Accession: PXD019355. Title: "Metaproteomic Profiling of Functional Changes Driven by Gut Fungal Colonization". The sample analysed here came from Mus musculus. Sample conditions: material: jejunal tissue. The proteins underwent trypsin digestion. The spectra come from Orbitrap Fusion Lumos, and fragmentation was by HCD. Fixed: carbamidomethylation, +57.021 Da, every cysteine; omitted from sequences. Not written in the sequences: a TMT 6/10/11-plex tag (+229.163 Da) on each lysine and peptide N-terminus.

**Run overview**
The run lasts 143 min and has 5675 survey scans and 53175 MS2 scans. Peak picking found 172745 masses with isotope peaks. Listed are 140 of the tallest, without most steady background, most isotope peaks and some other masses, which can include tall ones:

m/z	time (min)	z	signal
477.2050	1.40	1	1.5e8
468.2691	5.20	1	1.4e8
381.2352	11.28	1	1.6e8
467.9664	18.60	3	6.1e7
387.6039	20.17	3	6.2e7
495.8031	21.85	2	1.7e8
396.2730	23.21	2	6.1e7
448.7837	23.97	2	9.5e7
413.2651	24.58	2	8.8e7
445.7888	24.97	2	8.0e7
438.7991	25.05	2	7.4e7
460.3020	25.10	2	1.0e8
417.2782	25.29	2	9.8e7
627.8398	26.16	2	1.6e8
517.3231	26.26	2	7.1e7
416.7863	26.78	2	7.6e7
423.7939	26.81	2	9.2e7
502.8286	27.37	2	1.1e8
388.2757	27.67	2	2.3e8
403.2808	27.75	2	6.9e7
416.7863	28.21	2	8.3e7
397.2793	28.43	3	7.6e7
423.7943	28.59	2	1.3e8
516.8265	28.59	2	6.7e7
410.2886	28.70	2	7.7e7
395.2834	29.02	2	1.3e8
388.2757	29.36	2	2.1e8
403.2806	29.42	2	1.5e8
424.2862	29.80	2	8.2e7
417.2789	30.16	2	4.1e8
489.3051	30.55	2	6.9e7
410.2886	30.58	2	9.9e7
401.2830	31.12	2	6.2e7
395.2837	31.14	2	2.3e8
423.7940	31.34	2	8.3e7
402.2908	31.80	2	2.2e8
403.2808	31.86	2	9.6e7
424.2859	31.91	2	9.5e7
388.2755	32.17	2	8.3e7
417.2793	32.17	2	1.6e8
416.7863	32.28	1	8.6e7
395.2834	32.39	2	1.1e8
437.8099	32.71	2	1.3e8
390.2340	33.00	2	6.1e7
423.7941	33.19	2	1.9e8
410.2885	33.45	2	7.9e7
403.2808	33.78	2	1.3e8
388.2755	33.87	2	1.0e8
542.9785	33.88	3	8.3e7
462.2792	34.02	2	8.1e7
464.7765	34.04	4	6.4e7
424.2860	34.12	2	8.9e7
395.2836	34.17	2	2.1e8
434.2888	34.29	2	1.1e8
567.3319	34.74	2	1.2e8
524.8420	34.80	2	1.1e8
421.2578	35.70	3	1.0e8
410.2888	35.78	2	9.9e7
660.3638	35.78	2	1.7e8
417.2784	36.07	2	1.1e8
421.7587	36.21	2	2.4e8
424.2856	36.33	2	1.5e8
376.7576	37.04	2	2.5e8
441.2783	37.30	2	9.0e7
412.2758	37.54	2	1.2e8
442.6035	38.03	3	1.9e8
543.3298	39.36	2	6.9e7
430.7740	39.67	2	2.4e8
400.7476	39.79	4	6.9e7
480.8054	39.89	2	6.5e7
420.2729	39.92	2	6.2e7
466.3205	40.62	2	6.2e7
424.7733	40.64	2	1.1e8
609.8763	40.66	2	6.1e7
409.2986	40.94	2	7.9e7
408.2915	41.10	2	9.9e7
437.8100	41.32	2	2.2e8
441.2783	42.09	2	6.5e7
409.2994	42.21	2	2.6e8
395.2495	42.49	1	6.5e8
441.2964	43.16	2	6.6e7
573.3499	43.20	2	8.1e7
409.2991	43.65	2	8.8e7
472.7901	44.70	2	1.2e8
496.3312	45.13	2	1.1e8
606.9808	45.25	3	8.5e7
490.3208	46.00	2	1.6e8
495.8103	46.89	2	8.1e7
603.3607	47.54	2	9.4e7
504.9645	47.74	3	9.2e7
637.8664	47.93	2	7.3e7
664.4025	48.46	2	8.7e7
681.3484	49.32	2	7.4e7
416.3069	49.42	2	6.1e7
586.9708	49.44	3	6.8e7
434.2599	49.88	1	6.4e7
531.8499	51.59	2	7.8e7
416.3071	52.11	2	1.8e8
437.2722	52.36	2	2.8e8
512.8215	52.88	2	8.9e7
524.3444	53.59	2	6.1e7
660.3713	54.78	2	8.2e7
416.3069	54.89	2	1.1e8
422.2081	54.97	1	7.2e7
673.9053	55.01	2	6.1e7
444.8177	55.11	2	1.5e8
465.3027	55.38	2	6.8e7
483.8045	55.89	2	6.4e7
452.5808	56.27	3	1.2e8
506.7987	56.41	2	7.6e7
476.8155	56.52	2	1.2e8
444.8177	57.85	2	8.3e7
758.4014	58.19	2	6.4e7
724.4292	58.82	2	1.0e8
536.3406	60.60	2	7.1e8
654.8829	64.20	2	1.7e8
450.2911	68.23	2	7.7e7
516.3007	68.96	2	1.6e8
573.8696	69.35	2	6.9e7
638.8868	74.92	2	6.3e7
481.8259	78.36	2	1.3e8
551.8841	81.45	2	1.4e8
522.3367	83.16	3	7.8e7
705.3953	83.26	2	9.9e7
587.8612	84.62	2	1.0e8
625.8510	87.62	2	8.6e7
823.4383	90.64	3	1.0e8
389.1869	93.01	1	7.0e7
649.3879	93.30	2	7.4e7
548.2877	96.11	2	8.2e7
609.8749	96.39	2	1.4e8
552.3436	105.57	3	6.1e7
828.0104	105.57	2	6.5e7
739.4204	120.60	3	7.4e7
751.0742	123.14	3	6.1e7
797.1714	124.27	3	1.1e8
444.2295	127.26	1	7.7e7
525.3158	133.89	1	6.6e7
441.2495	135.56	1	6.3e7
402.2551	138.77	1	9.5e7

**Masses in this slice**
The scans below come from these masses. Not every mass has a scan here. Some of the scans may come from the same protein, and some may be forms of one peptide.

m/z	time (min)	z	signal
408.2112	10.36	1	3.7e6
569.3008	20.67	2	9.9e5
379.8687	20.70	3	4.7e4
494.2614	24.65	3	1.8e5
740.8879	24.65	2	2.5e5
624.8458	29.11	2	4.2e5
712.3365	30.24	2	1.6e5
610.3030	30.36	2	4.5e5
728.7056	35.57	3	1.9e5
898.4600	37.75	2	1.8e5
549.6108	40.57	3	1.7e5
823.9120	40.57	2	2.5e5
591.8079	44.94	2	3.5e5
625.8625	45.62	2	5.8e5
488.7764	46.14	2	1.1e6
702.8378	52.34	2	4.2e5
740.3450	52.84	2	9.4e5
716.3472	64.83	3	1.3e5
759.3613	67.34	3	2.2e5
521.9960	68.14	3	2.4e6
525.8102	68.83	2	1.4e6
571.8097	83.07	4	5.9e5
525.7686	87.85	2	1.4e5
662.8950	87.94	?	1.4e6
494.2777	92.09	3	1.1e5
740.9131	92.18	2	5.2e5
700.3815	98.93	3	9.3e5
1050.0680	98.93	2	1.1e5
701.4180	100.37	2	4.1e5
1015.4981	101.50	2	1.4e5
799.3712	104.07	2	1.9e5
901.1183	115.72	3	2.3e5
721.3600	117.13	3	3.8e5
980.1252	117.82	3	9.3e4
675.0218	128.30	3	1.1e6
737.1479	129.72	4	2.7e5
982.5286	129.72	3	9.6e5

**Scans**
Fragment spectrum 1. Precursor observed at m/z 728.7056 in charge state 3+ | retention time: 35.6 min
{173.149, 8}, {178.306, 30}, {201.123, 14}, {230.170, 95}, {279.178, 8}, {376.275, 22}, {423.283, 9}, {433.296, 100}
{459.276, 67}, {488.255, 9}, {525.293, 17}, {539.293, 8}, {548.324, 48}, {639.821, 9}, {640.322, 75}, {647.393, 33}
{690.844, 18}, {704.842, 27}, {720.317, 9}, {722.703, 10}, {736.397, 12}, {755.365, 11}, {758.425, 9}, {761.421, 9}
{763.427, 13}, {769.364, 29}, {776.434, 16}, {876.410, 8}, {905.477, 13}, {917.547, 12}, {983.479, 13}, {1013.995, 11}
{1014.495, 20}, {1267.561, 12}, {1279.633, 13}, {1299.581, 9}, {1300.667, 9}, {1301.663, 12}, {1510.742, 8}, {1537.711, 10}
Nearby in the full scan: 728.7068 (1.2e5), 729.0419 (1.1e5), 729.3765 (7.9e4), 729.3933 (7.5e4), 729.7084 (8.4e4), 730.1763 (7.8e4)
Annotation: y1 at 376.28; y2 at 433.30; y3 at 548.32; y4 at 647.39; y5 at 776.43; y6 at 905.48; y9 at 1267.56; y11^2+ at 720.32; b5 at 917.55; b5^2+ at 459.28; b6^2+ at 539.29; b8 at 1279.63; b8^2+ at 640.32; b9^2+ at 704.84; b10 at 1537.71; b10^2+ at 769.36; b12^2+ at 876.41; y5-H2O at 758.43; p-H2O^3+ at 722.70; tag ion at 230.17
Ranking:
1. KGTGDCSDEEVDGK	very high
Source protein: Myosin-9 (Myh9, Q8VDD5)

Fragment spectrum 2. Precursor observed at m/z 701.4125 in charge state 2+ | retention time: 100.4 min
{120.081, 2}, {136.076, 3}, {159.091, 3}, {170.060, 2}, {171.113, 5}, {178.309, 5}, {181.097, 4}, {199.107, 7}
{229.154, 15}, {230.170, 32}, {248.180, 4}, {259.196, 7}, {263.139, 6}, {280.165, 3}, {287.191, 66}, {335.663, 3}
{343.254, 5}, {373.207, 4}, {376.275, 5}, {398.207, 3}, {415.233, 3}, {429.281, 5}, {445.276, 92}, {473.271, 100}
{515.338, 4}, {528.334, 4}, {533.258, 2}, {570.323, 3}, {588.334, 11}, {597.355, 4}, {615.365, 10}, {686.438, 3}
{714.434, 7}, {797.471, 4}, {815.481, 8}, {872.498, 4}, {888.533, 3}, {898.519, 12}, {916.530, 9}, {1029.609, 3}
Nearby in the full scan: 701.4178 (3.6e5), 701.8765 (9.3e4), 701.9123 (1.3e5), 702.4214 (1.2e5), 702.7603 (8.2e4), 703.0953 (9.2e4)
Annotation: y4 at 373.21; b1 at 343.25; b3 at 528.33; b4 at 615.37; b5 at 714.43; b6 at 815.48; b7 at 916.53; b8 at 1029.61; b4-H2O at 597.36; b6-H2O at 797.47; b7-H2O at 898.52; a5 at 686.44; a7 at 888.53; tag ion at 230.17
Ranking:
1. LGQSVTTIPTVG	high
Source protein: ADP-ribosylation factor 6 (Arf6, P62331)

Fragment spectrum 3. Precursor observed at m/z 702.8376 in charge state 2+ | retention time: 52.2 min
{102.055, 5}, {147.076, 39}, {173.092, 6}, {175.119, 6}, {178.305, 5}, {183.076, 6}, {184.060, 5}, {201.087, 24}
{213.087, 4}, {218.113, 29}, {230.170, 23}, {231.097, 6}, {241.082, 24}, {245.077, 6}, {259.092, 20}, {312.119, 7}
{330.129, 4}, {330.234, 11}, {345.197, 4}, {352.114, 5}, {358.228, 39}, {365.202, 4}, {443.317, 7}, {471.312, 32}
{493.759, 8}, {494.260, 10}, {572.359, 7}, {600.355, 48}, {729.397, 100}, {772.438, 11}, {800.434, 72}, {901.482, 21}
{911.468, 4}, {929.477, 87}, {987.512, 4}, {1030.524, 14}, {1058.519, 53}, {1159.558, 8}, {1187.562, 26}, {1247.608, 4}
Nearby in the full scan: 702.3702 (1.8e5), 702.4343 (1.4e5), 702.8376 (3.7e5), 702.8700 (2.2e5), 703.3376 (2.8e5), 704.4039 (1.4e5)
Annotation: y1 at 147.08; y2 at 218.11; b1 at 358.23; b2 at 471.31; b3 at 600.36; b4 at 729.40; b5 at 800.43; b6 at 929.48; b7 at 1058.52; b8 at 1187.56; y2-NH3 at 201.09; y3-NH3 at 330.13; b6-H2O at 911.47; a1 at 330.23; a2 at 443.32; a3 at 572.36; a5 at 772.44; a6 at 901.48; a7 at 1030.52; int. EE-CO at 231.10; int. EE-H2O at 241.08; int. EE at 259.09; imm(E) at 102.06; tag ion at 230.17
Ranking:
1. QLEEAEEEAQ	very high
Source protein: Myosin-9 (Myh9, Q8VDD5)

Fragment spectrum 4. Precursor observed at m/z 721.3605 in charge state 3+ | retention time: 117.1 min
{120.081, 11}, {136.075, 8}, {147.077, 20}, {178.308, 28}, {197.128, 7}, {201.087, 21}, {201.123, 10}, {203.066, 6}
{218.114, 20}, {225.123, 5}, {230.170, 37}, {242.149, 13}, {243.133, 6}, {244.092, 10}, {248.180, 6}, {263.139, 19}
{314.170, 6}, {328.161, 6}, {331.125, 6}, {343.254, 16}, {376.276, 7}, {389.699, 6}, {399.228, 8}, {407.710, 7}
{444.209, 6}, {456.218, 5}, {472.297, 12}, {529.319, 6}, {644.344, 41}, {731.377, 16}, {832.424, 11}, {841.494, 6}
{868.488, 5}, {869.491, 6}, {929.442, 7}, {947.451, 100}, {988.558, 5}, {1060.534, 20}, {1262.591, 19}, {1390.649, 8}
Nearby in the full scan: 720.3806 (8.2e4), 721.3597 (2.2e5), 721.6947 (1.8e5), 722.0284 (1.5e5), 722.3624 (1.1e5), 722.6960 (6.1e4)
Annotation: y1 at 147.08; y2 at 218.11; b1 at 343.25; b2 at 472.30; b3 at 529.32; b4 at 644.34; b5 at 731.38; b6 at 832.42; b7 at 947.45; b8 at 1060.53; b10 at 1262.59; b11 at 1390.65; y2-NH3 at 201.09; y3-H2O at 328.16; b7-H2O at 929.44; int. LS at 201.12; int. DS at 203.07; int. EL-H2O at 225.12; int. QI at 242.15; int. EL at 243.13; int. DQ at 244.09; int. IAE at 314.17; int. SDQ at 331.13; int. LSDQ at 444.21; tag ion at 230.17
Ranking:
1. LEGDSTDLSDQIAELQAQ	very high
Source protein: Myosin-9 (Myh9, Q8VDD5)

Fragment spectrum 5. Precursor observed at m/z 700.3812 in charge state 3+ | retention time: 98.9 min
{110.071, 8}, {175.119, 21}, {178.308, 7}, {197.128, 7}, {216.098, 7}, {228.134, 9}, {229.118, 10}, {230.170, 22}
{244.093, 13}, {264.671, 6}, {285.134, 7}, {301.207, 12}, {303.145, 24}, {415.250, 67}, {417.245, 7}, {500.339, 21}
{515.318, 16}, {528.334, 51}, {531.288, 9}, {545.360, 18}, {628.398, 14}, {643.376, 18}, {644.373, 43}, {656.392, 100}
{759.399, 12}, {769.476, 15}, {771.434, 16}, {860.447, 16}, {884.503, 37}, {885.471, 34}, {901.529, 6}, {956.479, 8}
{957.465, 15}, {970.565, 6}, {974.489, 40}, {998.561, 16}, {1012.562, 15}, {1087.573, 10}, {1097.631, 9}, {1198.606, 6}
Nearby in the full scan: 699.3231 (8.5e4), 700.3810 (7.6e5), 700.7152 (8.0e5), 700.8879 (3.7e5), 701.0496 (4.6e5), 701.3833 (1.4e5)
Annotation: y1 at 175.12; y3 at 417.25; y4 at 531.29; y5 at 644.37; y6 at 759.40; y7 at 860.45; y8 at 974.49; y9 at 1087.57; b1 at 301.21; b2 at 415.25; b3 at 528.33; b4 at 656.39; b5 at 769.48; b6 at 884.50; b7 at 1012.56; y8-H2O at 956.48; y8-NH3 at 957.47; y10-NH3 at 1198.61; a3 at 500.34; a4 at 628.40; int. NT at 216.10; int. NL at 228.13; int. ID at 229.12; int. DQ at 244.09; tag ion at 230.17
Ranking:
1. ANLQIDQINTDLNLER	very high
Source protein: Myosin-9 (Myh9, Q8VDD5)

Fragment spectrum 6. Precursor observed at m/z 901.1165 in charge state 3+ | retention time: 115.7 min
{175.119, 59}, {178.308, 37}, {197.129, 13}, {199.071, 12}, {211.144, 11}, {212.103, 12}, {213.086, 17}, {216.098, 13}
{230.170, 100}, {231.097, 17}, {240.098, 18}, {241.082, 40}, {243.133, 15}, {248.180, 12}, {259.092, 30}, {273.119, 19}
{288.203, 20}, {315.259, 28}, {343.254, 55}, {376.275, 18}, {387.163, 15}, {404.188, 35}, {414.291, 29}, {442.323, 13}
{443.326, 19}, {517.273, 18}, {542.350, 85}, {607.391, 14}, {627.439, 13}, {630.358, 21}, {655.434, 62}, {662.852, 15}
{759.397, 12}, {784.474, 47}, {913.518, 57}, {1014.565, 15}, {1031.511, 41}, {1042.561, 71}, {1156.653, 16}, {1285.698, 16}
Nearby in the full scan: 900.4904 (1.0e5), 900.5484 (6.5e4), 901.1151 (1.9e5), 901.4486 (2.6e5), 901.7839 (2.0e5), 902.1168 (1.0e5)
Annotation: y1 at 175.12; y3 at 404.19; y4 at 517.27; y5 at 630.36; y6 at 759.40; y9 at 1031.51; b1 at 343.25; b2 at 414.29; b3 at 542.35; b4 at 655.43; b5 at 784.47; b6 at 913.52; b7 at 1042.56; y2-NH3 at 273.12; y3-NH3 at 387.16; a1 at 315.26; a4 at 627.44; a7 at 1014.57; int. TE-H2O at 213.09; int. NT at 216.10; int. TE at 231.10; int. EE-H2O at 241.08; int. LE at 243.13; int. EE at 259.09; tag ion at 230.17
Ranking:
1. IAQLEEELEEEQGNTELINDR	very high
Source protein: Myosin-9 (Myh9, Q8VDD5)

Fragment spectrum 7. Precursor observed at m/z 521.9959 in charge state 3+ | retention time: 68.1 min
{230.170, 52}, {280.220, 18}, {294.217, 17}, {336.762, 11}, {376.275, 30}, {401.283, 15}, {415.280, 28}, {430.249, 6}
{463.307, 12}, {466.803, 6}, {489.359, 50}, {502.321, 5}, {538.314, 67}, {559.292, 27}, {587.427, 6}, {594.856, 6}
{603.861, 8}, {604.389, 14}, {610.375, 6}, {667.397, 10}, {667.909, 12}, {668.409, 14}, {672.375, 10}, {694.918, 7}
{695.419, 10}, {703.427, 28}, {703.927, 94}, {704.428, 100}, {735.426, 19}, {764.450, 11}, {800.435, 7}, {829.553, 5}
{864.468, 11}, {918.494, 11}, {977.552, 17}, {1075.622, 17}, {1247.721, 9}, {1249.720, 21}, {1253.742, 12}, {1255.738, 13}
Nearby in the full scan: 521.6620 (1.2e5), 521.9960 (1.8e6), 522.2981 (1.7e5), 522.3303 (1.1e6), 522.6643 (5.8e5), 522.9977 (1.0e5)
Annotation: y1 at 376.28; y2 at 489.36; y3 at 604.39; y4 at 735.43; y5 at 864.47; y6 at 977.55; b1 at 587.43; b1^2+ at 294.22; b3 at 829.55; b3^2+ at 415.28; b5 at 1075.62; b5^2+ at 538.31; b6^2+ at 594.86; tag ion at 230.17
Ranking:
1. KLEMDLK	very high
Source protein: Myosin-9 (Myh9, Q8VDD5)

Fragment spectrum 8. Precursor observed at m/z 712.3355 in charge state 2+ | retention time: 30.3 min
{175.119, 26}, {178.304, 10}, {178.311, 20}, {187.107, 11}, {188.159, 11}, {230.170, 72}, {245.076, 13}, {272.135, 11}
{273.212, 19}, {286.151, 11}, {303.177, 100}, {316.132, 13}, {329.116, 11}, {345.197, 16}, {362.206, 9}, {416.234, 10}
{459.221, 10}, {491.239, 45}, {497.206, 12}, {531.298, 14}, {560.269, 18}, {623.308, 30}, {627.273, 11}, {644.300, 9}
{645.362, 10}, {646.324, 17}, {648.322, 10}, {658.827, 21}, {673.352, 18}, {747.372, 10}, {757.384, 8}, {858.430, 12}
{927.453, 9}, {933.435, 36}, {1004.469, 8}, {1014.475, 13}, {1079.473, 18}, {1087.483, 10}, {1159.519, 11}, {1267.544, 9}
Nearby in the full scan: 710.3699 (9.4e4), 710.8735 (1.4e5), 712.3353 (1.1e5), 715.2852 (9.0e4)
Annotation: y1 at 175.12; y4 at 491.24; y10 at 1079.47; b1 at 345.20; b2 at 416.23; b4 at 646.32; b5 at 747.37; b7 at 933.44; b8 at 1004.47; y2-NH3 at 272.14; tag ion at 230.17
Ranking:
1. DATETADAMNR	very high
Source protein: Myosin-9 (Myh9, Q8VDD5)

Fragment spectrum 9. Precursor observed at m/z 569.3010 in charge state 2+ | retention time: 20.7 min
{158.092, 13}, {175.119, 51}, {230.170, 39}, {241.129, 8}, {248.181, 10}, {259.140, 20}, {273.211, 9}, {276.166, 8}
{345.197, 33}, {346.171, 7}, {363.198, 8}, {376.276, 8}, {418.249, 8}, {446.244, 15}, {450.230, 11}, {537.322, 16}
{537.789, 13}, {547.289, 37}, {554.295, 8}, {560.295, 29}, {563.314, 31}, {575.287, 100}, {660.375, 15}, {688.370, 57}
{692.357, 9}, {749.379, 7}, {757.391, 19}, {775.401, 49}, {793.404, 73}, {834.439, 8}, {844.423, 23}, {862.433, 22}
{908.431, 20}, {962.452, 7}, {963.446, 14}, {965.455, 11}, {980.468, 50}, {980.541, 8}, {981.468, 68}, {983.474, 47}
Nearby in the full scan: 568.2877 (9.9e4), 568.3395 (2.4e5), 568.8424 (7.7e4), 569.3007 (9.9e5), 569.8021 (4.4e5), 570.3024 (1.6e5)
Annotation: y1 at 175.12; y2 at 276.17; y3 at 363.20; y4 at 450.23; y5 at 563.31; y6 at 692.36; y7 at 793.40; b1 at 345.20; b2 at 446.24; b3 at 575.29; b4 at 688.37; b5 at 775.40; b6 at 862.43; y1-NH3 at 158.09; y2-NH3 at 259.14; y3-NH3 at 346.17; b5-H2O at 757.39; b6-H2O at 844.42; a2 at 418.25; a3 at 547.29; a4 at 660.38; a6 at 834.44; p-H2O^2+ at 560.30; tag ion at 230.17
Ranking:
1. DTEISSTR	very high
Source protein: Sarcolemmal membrane-associated protein (Slmap, Q3URD3)

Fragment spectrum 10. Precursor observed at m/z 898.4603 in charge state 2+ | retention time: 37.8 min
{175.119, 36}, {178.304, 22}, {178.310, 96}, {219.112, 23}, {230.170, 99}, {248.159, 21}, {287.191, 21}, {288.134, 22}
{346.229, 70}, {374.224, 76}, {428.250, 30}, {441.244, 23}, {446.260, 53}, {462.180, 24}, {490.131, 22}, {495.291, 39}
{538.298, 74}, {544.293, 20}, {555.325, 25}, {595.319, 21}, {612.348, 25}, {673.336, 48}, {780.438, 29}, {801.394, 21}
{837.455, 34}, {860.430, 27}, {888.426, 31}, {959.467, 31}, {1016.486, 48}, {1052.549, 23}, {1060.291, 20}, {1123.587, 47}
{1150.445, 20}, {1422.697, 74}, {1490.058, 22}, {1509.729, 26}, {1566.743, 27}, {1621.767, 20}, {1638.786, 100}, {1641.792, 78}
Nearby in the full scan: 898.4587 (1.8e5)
Annotation: y1 at 175.12; y5 at 555.33; y6 at 612.35; y8 at 780.44; y9 at 837.46; y12 at 1052.55; y13 at 1123.59; y16 at 1422.70; y17 at 1509.73; b1 at 287.19; b2 at 374.22; b4 at 544.29; b5 at 673.34; b7 at 801.39; b8 at 888.43; b9 at 959.47; b10 at 1016.49; y4-NH3 at 441.24; y5-NH3 at 538.30; y6-NH3 at 595.32; a2 at 346.23; a8 at 860.43; tag ion at 230.17
Ranking:
1. GSP(ox)GEAGSAGPAGPP(ox)GLR	moderate
Source protein: Collagen alpha-2(I) chain (Col1a2, Q01149), if the peptide is right

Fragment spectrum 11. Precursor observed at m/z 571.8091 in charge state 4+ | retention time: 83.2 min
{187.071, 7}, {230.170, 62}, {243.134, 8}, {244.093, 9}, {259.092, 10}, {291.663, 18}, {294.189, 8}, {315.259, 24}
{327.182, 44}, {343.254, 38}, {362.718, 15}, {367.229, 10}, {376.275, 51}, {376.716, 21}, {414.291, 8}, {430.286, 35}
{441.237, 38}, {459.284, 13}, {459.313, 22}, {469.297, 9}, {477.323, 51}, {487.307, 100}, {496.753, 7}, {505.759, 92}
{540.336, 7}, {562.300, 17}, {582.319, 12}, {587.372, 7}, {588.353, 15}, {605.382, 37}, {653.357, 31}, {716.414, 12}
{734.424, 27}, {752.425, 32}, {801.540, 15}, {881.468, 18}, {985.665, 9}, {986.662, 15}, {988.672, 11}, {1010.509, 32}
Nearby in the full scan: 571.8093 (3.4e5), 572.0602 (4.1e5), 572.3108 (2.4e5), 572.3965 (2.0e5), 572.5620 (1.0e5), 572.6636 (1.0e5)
Annotation: y1 at 376.28; y2 at 477.32; y3 at 605.38; y4 at 734.42; b1 at 367.23; b3 at 582.32; b3^2+ at 291.66; b4 at 653.36; b4^2+ at 327.18; b5 at 752.43; b5^2+ at 376.72; b6 at 881.47; b6^2+ at 441.24; b7 at 1010.51; b7^2+ at 505.76; b8^2+ at 562.30; y2-H2O at 459.31; y3-H2O at 587.37; y3-NH3 at 588.35; y3-H2O^2+ at 294.19; y4-H2O at 716.41; b7-H2O^2+ at 496.75; int. AD at 187.07; int. EL at 243.13; int. DQ at 244.09; int. EE at 259.09; tag ion at 230.17
Ranking:
1. HSQAVEELADQLEQTK	very high
Source protein: Myosin-9 (Myh9, Q8VDD5)

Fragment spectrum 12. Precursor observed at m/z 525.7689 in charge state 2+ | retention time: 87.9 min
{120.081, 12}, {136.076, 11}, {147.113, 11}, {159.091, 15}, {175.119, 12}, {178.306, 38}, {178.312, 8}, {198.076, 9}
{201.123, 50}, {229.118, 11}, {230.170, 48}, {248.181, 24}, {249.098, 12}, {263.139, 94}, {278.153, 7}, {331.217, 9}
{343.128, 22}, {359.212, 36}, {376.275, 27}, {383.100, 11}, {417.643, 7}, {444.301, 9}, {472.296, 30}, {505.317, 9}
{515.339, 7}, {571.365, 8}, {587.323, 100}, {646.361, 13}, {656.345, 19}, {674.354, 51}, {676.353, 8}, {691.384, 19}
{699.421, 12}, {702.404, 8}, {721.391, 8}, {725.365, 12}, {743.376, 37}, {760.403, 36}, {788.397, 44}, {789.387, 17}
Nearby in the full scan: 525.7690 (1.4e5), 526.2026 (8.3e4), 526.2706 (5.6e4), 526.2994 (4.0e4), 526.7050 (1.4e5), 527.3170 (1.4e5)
Annotation: y2 at 263.14; b1 at 359.21; b2 at 472.30; b3 at 587.32; b4 at 674.35; b5 at 788.40; b4-H2O at 656.35; a1 at 331.22; a2 at 444.30; a4 at 646.36; a5 at 760.40; int. LD-CO at 201.12; int. LD at 229.12; imm(F) at 120.08; tag ion at 230.17
Ranking:
1. ELDSNPF	high
Source protein: Pyridoxine-5'-phosphate oxidase (Pnpo, Q91XF0)

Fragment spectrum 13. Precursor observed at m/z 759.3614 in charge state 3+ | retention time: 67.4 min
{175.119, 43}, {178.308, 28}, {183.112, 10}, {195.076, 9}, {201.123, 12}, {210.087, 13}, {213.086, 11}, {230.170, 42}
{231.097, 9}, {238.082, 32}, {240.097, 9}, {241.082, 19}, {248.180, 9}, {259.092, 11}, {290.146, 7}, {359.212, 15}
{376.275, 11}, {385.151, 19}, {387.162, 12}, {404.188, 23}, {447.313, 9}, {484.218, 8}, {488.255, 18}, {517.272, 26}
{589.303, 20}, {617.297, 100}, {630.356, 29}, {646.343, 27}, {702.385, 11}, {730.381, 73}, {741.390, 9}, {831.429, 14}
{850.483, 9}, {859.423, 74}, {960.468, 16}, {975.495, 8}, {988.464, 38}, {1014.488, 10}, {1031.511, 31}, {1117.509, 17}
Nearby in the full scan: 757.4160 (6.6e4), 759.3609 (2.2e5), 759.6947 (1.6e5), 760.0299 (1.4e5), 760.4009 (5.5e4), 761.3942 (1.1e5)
Relative to scan 6, this peptide measures about 425.27 Da lighter. Shared peaks include that scan's y1, y3, y4, y5 and y9. Shifted by that mass: that scan's b5 to 359.21 (b1 here), b6 to 488.26 (b2 here), b7 to 617.30 (b3 here).
Annotation: y1 at 175.12; y2 at 290.15; y3 at 404.19; y4 at 517.27; y5 at 630.36; y9 at 1031.51; b1 at 359.21; b2 at 488.26; b3 at 617.30; b4 at 730.38; b5 at 859.42; b6 at 988.46; b7 at 1117.51; y3-NH3 at 387.16; y6-H2O at 741.39; y9-NH3 at 1014.49; a3 at 589.30; a4 at 702.39; a5 at 831.43; a6 at 960.47; int. TE-H2O at 213.09; int. TE at 231.10; int. EE-H2O at 241.08; int. EE at 259.09; tag ion at 230.17
Ranking:
1. EEELEEEQGNTELINDR	very high
Source protein: Myosin-9 (Myh9, Q8VDD5)

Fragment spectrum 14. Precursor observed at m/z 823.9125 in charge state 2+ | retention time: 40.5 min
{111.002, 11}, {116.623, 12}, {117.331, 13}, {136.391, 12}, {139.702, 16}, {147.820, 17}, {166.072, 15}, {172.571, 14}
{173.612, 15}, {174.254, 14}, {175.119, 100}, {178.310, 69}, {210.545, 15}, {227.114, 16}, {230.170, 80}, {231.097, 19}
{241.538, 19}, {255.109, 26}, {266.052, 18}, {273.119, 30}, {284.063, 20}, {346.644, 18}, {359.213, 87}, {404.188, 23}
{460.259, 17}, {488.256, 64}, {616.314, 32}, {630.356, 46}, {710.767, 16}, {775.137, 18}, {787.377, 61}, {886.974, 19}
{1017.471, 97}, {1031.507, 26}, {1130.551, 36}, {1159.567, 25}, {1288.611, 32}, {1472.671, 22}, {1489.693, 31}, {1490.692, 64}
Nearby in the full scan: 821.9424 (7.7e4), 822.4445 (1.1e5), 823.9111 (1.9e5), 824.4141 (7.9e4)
Compared with scan 13, this peptide measures about 629.25 Da lighter. Recurring here: scan 13's b1, b2, y1, y3, y5 and y9.
Annotation: y1 at 175.12; y3 at 404.19; y5 at 630.36; y9 at 1031.51; y10 at 1159.57; y11 at 1288.61; b1 at 359.21; b2 at 488.26; b3 at 616.31; b5 at 787.38; b7 at 1017.47; b8 at 1130.55; y2-NH3 at 273.12; a2 at 460.26; int. TE at 231.10; tag ion at 230.17
Ranking:
1. EEQGNTELINDR	very high
Source protein: Myosin-9 (Myh9, Q8VDD5)

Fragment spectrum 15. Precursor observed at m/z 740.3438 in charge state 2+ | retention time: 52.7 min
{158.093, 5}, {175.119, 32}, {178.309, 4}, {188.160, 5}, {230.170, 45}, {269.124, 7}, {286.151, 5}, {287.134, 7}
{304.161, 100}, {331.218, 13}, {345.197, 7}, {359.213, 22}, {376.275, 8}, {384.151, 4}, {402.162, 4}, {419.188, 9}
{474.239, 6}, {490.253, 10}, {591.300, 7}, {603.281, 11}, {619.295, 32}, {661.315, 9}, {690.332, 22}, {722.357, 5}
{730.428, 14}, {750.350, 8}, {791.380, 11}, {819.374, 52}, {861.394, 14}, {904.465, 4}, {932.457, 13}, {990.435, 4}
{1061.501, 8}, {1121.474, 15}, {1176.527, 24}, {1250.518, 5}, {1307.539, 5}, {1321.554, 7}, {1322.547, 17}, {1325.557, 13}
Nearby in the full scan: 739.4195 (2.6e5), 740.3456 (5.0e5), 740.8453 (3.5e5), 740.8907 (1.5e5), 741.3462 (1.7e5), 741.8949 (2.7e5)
Annotation: y1 at 175.12; y2 at 304.16; y3 at 419.19; y5 at 661.32; y7 at 861.39; y8 at 990.44; y9 at 1121.47; b1 at 359.21; b2 at 490.25; b3 at 619.30; b4 at 690.33; b5 at 819.37; b6 at 932.46; b7 at 1061.50; b8 at 1176.53; y1-NH3 at 158.09; y2-H2O at 286.15; y2-NH3 at 287.13; y3-NH3 at 402.16; a1 at 331.22; a3 at 591.30; a5 at 791.38; a6 at 904.47; tag ion at 230.17
Ranking:
1. EMEAELEDER	very high
Source protein: Myosin-9 (Myh9, Q8VDD5)

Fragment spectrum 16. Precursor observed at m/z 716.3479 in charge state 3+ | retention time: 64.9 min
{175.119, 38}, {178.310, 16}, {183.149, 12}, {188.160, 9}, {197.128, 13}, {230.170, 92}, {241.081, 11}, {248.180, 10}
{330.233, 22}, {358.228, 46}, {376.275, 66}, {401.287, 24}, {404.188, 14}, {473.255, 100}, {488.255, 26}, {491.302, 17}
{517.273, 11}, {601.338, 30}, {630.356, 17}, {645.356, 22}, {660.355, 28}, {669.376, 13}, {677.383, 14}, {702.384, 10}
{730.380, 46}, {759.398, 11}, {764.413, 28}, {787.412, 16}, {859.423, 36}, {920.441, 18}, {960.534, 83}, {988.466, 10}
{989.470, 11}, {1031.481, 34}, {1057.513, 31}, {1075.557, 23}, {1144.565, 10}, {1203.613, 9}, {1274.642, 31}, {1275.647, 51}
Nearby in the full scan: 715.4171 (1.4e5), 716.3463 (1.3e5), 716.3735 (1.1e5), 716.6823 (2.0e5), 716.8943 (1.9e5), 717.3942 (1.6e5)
Against scan 13, the neutral mass is about 129.04 Da lighter. The peaks in common include that scan's b2, y1, y3, y4 and y5. Shifted by that mass: that scan's b4 to 601.34 (b3 here), b5 to 730.38 (b4 here), b6 to 859.42 (b5 here), b7 to 988.47 (b6 here).
Annotation: y1 at 175.12; y3 at 404.19; y4 at 517.27; y5 at 630.36; y6 at 759.40; b2 at 488.26; b3 at 601.34; b4 at 730.38; b5 at 859.42; b6 at 988.47; a4 at 702.38; tag ion at 230.17; b6 13C at 989.47
Ranking:
1. EELEEEQGNTELINDR	very high
Source protein: Myosin-9 (Myh9, Q8VDD5)

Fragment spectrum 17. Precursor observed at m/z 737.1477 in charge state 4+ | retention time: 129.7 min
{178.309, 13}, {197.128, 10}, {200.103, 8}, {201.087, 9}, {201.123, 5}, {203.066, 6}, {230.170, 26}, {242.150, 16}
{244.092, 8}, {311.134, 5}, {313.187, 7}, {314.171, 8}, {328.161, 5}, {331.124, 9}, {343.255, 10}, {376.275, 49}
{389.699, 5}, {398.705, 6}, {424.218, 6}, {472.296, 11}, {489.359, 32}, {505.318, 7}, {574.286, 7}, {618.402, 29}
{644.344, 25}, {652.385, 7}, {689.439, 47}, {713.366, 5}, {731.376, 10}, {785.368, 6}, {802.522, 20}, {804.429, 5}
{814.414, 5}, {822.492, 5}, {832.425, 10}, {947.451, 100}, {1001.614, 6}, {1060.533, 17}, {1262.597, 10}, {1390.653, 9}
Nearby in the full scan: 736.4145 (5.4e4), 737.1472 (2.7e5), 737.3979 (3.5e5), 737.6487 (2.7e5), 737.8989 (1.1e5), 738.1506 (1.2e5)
Relative to scan 4, this peptide measures about 783.50 Da heavier. Recurring here: scan 4's b2, b4, b5, b6, b7, b8, b10 and b11. Moved by the same mass: that scan's y2 to 1001.61 (y7 here).
Annotation: y1 at 376.28; y2 at 489.36; y3 at 618.40; y4 at 689.44; y5 at 802.52; y7 at 1001.61; b1 at 343.26; b2 at 472.30; b4 at 644.34; b5 at 731.38; b6 at 832.43; b7 at 947.45; b8 at 1060.53; b10 at 1262.60; b11 at 1390.65; b5-H2O at 713.37; b6-H2O at 814.41; a6 at 804.43; int. QA at 200.10; int. AE at 201.09; int. LS at 201.12; int. DS at 203.07; int. QI at 242.15; int. DQ at 244.09; int. QIA at 313.19; int. IAE at 314.17; int. QAQ at 328.16; int. SDQ at 331.12; tag ion at 230.17
Ranking:
1. LEGDSTDLSDQIAELQAQIAELK	very high
Source protein: Myosin-9 (Myh9, Q8VDD5)

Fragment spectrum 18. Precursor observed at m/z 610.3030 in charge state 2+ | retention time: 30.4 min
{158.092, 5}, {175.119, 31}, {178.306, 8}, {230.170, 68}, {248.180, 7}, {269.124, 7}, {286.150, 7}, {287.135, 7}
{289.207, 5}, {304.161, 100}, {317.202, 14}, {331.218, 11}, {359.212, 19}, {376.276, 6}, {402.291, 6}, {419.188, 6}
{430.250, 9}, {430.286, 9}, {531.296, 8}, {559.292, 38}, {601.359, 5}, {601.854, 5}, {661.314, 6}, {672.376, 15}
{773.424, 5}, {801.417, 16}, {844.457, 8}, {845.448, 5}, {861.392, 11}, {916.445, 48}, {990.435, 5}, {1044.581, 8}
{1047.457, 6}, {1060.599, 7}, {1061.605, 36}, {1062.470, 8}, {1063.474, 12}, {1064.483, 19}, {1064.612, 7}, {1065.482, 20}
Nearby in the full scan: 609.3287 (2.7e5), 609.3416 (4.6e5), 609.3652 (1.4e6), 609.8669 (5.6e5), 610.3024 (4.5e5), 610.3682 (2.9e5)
Compared with scan 15, this peptide measures about 260.08 Da lighter. Shared peaks include scan 15's b1, y1, y2, y3, y5 and y7. Moved by the same mass: scan 15's b4 to 430.25 (b2 here), b5 to 559.29 (b3 here), b6 to 672.38 (b4 here), b7 to 801.42 (b5 here), b8 to 916.45 (b6 here).
Annotation: y1 at 175.12; y2 at 304.16; y3 at 419.19; y5 at 661.31; y7 at 861.39; b1 at 359.21; b2 at 430.25; b3 at 559.29; b4 at 672.38; b5 at 801.42; b6 at 916.45; y1-NH3 at 158.09; y2-H2O at 286.15; y2-NH3 at 287.14; a1 at 331.22; a3 at 531.30; a5 at 773.42; tag ion at 230.17
Ranking:
1. EAELEDER	very high
Source protein: Myosin-9 (Myh9, Q8VDD5) (or a close relative)

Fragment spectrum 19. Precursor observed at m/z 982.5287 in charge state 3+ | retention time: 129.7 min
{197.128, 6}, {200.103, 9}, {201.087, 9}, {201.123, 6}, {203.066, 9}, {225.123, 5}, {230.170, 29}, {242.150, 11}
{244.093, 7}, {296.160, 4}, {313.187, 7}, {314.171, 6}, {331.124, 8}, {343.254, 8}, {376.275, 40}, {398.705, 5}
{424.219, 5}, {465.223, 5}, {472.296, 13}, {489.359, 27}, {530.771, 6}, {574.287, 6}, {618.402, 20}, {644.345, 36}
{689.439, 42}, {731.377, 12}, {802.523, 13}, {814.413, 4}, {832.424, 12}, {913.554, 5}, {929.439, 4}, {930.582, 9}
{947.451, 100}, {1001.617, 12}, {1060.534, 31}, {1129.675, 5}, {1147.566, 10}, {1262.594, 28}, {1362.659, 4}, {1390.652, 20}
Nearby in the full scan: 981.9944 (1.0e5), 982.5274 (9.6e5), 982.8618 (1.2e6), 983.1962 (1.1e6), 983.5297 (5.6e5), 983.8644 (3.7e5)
Same neutral mass as scan 17, at another charge and at about the same time. Recurring here: scan 17's b10, b11, y1, y2, y3, y4, y5 and y7.
Annotation: y1 at 376.28; y2 at 489.36; y3 at 618.40; y4 at 689.44; y5 at 802.52; y6 at 930.58; y7 at 1001.62; y8 at 1129.68; b1 at 343.25; b2 at 472.30; b4 at 644.35; b5 at 731.38; b6 at 832.42; b7 at 947.45; b8 at 1060.53; b9 at 1147.57; b10 at 1262.59; b11 at 1390.65; y6-NH3 at 913.55; b6-H2O at 814.41; b7-H2O at 929.44; a11 at 1362.66; int. QA at 200.10; int. AE at 201.09; int. LS at 201.12; int. DS at 203.07; int. QI at 242.15; int. DQ at 244.09; int. IAE-H2O at 296.16; int. QIA at 313.19; int. IAE at 314.17; int. SDQ at 331.12; tag ion at 230.17
Ranking:
1. LEGDSTDLSDQIAELQAQIAELK	very high
Source protein: Myosin-9 (Myh9, Q8VDD5)

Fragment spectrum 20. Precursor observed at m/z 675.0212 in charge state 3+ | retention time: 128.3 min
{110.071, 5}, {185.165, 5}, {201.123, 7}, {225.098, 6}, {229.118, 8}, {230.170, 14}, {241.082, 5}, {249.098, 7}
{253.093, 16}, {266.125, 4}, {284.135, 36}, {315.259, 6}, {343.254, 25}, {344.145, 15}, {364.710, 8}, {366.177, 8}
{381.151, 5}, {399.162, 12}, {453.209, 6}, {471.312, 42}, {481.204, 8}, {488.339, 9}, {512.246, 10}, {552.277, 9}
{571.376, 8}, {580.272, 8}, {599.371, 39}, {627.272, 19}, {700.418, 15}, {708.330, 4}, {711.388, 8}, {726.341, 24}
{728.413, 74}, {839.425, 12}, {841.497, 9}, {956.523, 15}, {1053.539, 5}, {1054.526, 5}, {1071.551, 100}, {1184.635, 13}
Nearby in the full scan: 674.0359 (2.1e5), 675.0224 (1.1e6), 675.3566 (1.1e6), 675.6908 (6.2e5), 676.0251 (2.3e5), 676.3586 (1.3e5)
Annotation: y2 at 284.14; y3 at 399.16; y4 at 512.25; y5 at 627.27; y6 at 726.34; y7 at 839.43; b1 at 343.25; b2 at 471.31; b3 at 599.37; b4 at 728.41; b5 at 841.50; b6 at 956.52; b7 at 1071.55; b8 at 1184.64; y2-H2O at 266.13; y3-H2O at 381.15; y6-H2O at 708.33; b4-NH3 at 711.39; b7-H2O at 1053.54; b7-NH3 at 1054.53; a1 at 315.26; a3 at 571.38; a4 at 700.42; int. LD-CO at 201.12; int. DH-CO at 225.10; int. LD at 229.12; int. DH at 253.09; int. LDD at 344.15; int. LDH at 366.18; int. DLDH at 481.20; imm(H) at 110.07; tag ion at 230.17
Ranking:
1. LQQELDDLLVDLDHQ	very high
Source protein: Myosin-9 (Myh9, Q8VDD5)

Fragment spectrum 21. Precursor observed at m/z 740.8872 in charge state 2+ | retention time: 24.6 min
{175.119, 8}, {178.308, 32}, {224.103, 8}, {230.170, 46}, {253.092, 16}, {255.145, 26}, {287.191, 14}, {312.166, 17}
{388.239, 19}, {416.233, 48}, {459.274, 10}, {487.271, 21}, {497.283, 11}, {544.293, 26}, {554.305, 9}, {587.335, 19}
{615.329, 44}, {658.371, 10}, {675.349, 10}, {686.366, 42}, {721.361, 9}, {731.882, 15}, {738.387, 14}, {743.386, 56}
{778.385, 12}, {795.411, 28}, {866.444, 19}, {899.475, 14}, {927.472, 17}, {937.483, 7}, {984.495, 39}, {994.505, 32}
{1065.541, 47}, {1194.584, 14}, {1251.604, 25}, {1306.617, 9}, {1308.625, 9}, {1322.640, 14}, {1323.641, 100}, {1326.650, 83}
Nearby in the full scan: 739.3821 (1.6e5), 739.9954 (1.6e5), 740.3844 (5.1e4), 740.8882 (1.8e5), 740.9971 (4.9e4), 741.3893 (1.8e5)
Annotation: y1 at 175.12; y5 at 497.28; y6 at 554.31; y8 at 738.39; y9 at 795.41; y10 at 866.44; y11 at 937.48; y12 at 994.51; y13 at 1065.54; y14 at 1194.58; b1 at 287.19; b2 at 416.23; b3 at 487.27; b4 at 544.29; b5 at 615.33; b6 at 686.37; b7 at 743.39; b9 at 927.47; b10 at 984.50; y2-NH3 at 255.15; y3-NH3 at 312.17; y8-NH3 at 721.36; y9-NH3 at 778.39; a2 at 388.24; a3 at 459.27; a5 at 587.34; a6 at 658.37; a9 at 899.48; p-H2O^2+ at 731.88; tag ion at 230.17
Ranking:
1. GEAGAAGPSGPAGPR	very high
Source protein: Collagen alpha-2(I) chain (Col1a2, Q01149)

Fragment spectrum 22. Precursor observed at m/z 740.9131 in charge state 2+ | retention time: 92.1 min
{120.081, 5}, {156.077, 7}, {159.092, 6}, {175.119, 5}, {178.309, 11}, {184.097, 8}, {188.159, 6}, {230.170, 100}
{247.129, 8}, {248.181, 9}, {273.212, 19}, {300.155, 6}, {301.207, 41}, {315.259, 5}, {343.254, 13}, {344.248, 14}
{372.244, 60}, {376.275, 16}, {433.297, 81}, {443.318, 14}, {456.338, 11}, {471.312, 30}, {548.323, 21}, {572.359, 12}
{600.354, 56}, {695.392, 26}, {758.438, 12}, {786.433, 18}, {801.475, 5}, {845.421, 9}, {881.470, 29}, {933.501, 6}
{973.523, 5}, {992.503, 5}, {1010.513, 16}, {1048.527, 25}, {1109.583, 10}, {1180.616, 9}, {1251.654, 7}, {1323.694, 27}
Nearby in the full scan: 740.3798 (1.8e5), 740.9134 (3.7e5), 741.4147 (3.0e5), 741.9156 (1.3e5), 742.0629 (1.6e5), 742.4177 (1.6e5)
Annotation: y1 at 376.28; y2 at 433.30; y3 at 548.32; y4 at 695.39; y5 at 881.47; y6 at 1010.51; y7 at 1109.58; y8 at 1180.62; b1 at 301.21; b2 at 372.24; b3 at 471.31; b4 at 600.35; b5 at 786.43; b6 at 933.50; b7 at 1048.53; y6-H2O at 992.50; a1 at 273.21; a2 at 344.25; a3 at 443.32; a4 at 572.36; a5 at 758.44; int. AVE at 300.16; imm(F) at 120.08; imm(W) at 159.09; tag ion at 230.17
Ranking:
1. AAVEWFDGK	very high
Source protein: RNA-binding protein EWS (Ewsr1, Q61545)

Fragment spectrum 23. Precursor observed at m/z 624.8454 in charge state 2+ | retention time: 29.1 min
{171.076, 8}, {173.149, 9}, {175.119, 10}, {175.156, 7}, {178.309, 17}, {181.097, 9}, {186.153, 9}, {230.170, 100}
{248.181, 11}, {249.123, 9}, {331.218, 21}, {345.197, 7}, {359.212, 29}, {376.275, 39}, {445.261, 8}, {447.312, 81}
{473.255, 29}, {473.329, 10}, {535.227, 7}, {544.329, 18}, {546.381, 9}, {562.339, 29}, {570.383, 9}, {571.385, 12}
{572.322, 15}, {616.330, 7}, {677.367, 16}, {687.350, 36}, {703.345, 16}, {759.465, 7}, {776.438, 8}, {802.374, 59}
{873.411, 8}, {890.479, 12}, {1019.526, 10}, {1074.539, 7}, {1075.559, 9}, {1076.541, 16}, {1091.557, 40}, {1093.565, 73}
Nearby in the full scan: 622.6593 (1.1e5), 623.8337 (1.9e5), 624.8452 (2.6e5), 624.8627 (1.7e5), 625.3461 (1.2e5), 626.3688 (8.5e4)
Annotation: y1 at 376.28; y2 at 447.31; y3 at 562.34; y4 at 677.37; y5 at 776.44; y6 at 890.48; b1 at 359.21; b2 at 473.26; b3 at 572.32; b4 at 687.35; b5 at 802.37; b6 at 873.41; a1 at 331.22; a2 at 445.26; a3 at 544.33; p-NH3^2+ at 616.33; tag ion at 230.17
Ranking:
1. ENVDDAK	very high
Source protein: Transformer-2 protein homolog beta (Tra2b, P62996)

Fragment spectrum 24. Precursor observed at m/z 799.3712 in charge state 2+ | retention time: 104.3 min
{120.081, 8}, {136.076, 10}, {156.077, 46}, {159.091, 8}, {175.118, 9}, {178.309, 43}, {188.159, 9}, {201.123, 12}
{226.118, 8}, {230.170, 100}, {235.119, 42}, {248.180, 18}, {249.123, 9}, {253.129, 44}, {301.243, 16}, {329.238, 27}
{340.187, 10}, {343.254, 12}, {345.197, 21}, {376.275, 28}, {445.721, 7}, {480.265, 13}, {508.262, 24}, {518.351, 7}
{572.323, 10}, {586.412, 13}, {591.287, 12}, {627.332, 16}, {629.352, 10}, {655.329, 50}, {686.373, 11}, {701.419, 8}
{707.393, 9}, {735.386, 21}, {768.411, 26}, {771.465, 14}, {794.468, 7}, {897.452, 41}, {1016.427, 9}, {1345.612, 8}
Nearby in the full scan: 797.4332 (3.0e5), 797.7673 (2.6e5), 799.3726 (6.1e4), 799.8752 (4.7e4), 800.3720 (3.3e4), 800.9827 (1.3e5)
Annotation: y1 at 156.08; y2 at 253.13; b1 at 345.20; b2 at 508.26; b3 at 655.33; b4 at 768.41; b5 at 897.45; b9 at 1345.61; y2-H2O at 235.12; a2 at 480.27; a3 at 627.33; imm(F) at 120.08; imm(Y) at 136.08; tag ion at 230.17
Ranking:
1. DYFLEFEGDPH	very high
Source protein: Guanine nucleotide-binding protein subunit alpha-13 (Gna13, P27601)

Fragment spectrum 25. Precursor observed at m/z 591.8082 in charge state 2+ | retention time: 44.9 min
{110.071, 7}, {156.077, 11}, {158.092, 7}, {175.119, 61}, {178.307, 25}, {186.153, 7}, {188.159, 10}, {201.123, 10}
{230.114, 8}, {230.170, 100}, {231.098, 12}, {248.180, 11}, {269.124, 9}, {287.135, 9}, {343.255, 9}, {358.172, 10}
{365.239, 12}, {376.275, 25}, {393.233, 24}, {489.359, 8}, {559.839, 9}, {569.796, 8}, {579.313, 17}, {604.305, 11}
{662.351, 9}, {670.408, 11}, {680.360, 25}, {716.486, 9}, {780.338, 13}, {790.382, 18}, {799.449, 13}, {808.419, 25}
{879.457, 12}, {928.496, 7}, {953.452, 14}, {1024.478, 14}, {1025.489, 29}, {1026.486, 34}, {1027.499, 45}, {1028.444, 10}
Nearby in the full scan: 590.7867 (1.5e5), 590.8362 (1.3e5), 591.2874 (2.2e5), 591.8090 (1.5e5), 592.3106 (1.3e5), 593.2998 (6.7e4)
Annotation: y1 at 175.12; y5 at 604.31; y6 at 790.38; b1 at 393.23; b2 at 579.31; b3 at 680.36; b4 at 808.42; b5 at 879.46; y1-NH3 at 158.09; y2-NH3 at 287.14; y3-NH3 at 358.17; b3-H2O at 662.35; a1 at 365.24; tag ion at 230.17
Ranking:
1. YWTQAER	very high
Source protein: Xaa-Pro aminopeptidase 2 (Xpnpep2, B1AVD1)

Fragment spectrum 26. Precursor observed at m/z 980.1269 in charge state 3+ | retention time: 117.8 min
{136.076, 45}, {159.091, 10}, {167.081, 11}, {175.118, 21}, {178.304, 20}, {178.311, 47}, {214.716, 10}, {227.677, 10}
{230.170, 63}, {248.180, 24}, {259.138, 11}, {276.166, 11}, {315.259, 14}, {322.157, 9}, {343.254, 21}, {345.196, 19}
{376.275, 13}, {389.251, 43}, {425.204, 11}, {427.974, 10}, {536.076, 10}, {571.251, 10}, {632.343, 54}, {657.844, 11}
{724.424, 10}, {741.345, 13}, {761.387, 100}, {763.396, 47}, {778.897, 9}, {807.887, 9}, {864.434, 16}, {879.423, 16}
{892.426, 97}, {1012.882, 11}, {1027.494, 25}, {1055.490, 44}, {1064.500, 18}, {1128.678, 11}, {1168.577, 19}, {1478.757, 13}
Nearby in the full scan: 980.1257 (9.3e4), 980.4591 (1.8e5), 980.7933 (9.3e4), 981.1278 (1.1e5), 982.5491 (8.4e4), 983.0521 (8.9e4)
Annotation: y1 at 175.12; y2 at 276.17; y3 at 389.25; y7 at 763.40; y9 at 1064.50; b1 at 343.25; b4 at 632.34; b5 at 761.39; b6 at 892.43; b7 at 1055.49; b8 at 1168.58; y2-NH3 at 259.14; a1 at 315.26; a6 at 864.43; a7 at 1027.49; imm(Y) at 136.08; imm(W) at 159.09; tag ion at 230.17
Ranking:
1. LSSDEMYLVDSGGQYWDGTTDITR	high
Source protein: Xaa-Pro aminopeptidase 2 (Xpnpep2, B1AVD1)

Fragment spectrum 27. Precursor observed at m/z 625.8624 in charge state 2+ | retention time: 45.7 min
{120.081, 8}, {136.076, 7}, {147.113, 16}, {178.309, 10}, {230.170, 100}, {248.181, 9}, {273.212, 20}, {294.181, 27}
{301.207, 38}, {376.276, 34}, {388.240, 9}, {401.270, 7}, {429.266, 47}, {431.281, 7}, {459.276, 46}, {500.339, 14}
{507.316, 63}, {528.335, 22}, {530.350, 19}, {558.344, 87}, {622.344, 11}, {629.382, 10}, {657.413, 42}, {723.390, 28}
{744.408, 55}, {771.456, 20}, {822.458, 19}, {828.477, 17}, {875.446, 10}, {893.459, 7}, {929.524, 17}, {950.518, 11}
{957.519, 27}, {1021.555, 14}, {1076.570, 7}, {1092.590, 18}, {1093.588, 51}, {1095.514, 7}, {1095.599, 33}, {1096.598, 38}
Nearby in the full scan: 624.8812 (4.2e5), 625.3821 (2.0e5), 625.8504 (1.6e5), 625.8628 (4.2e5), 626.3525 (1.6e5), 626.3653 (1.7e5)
Annotation: y1 at 376.28; y2 at 507.32; y3 at 622.34; y4 at 723.39; y5 at 822.46; y6 at 950.52; b1 at 301.21; b2 at 429.27; b3 at 528.34; b4 at 629.38; b5 at 744.41; b6 at 875.45; a1 at 273.21; a2 at 401.27; a3 at 500.34; tag ion at 230.17
Ranking:
1. AQVTDMK	very high
Source protein: Myosin-9 (Myh9, Q8VDD5)

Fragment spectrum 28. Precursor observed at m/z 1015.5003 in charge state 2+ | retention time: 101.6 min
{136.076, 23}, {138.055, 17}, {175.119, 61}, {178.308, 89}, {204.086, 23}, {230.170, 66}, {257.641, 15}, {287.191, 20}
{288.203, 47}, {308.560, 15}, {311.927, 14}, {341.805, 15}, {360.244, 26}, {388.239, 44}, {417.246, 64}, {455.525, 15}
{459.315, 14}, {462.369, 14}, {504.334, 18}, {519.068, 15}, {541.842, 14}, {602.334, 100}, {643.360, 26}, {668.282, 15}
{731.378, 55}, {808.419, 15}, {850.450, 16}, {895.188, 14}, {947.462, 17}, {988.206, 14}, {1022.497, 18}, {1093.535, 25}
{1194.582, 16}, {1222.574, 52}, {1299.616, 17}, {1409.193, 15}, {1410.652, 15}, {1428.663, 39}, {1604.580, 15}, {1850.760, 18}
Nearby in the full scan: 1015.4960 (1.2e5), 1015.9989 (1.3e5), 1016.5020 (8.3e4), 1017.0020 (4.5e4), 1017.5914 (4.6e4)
Annotation: y1 at 175.12; y2 at 288.20; y3 at 417.25; y6 at 808.42; y11 at 1299.62; y12 at 1428.66; b1 at 287.19; b2 at 388.24; b4 at 602.33; b5 at 731.38; b8 at 1022.50; b9 at 1093.54; b10 at 1222.57; y12-H2O at 1410.65; b7-H2O at 947.46; a2 at 360.24; a3 at 459.32; a10 at 1194.58; imm(Y) at 136.08; tag ion at 230.17
Ranking:
1. GTVDEFSGAEYIDELR	very high
Source protein: Xaa-Pro aminopeptidase 2 (Xpnpep2, B1AVD1)

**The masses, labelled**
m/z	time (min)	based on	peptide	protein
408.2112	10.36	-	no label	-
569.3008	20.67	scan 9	DTEISSTR	Slmap
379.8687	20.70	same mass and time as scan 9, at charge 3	DTEISSTR	Slmap
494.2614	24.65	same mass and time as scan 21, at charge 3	GEAGAAGPSGPAGPR	Col1a2
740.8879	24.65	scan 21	GEAGAAGPSGPAGPR	Col1a2
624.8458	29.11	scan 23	ENVDDAK	Tra2b
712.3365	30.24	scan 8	DATETADAMNR	Myh9
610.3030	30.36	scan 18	EAELEDER	Myh9 (or a close relative)
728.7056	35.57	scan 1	KGTGDCSDEEVDGK	Myh9
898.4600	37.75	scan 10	GSP(ox)GEAGSAGPAGPP(ox)GLR (uncertain)	Col1a2, if the peptide is right
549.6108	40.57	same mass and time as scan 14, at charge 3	EEQGNTELINDR	Myh9
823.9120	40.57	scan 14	EEQGNTELINDR	Myh9
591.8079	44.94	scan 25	YWTQAER	Xpnpep2
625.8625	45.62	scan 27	AQVTDMK	Myh9
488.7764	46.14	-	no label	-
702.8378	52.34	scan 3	QLEEAEEEAQ	Myh9
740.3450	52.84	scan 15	EMEAELEDER	Myh9
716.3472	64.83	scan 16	EELEEEQGNTELINDR	Myh9
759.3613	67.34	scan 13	EEELEEEQGNTELINDR	Myh9
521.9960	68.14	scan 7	KLEMDLK	Myh9
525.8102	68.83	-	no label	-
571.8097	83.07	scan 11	HSQAVEELADQLEQTK	Myh9
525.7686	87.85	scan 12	ELDSNPF	Pnpo
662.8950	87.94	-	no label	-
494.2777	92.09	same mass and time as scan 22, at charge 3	AAVEWFDGK	Ewsr1
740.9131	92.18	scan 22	AAVEWFDGK	Ewsr1
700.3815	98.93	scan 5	ANLQIDQINTDLNLER	Myh9
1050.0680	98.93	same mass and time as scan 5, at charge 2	ANLQIDQINTDLNLER	Myh9
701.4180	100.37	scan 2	LGQSVTTIPTVG	Arf6
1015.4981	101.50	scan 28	GTVDEFSGAEYIDELR	Xpnpep2
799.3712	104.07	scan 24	DYFLEFEGDPH	Gna13
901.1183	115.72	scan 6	IAQLEEELEEEQGNTELINDR	Myh9
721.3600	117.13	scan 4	LEGDSTDLSDQIAELQAQ	Myh9
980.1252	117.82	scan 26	LSSDEMYLVDSGGQYWDGTTDITR	Xpnpep2
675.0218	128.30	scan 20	LQQELDDLLVDLDHQ	Myh9
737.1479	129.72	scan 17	LEGDSTDLSDQIAELQAQIAELK	Myh9
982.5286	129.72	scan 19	LEGDSTDLSDQIAELQAQIAELK	Myh9

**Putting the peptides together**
- Scans 1, 3, 4, 5, 6, 7, 8, 11, 13, 14, 15, 16, 17, 18, 19, 20 and 27: 16 peptides of Myosin-9 (Myh9, Q8VDD5). These scans cover residues 1053-1075, 1194-1209, 1364-1370, 1418-1432, 1593-1602, 1614-1620, 1731-1751, 1755-1770, 1878-1887, 1902-1912 and 1937-1950 of its 1960 residues. 1 of the peptides could also come from a close relative.
- Scans 25, 26 and 28: 3 peptides of Xaa-Pro aminopeptidase 2 (Xpnpep2, B1AVD1). These scans cover residues 117-123, 390-405 and 441-464 of its 674 residues.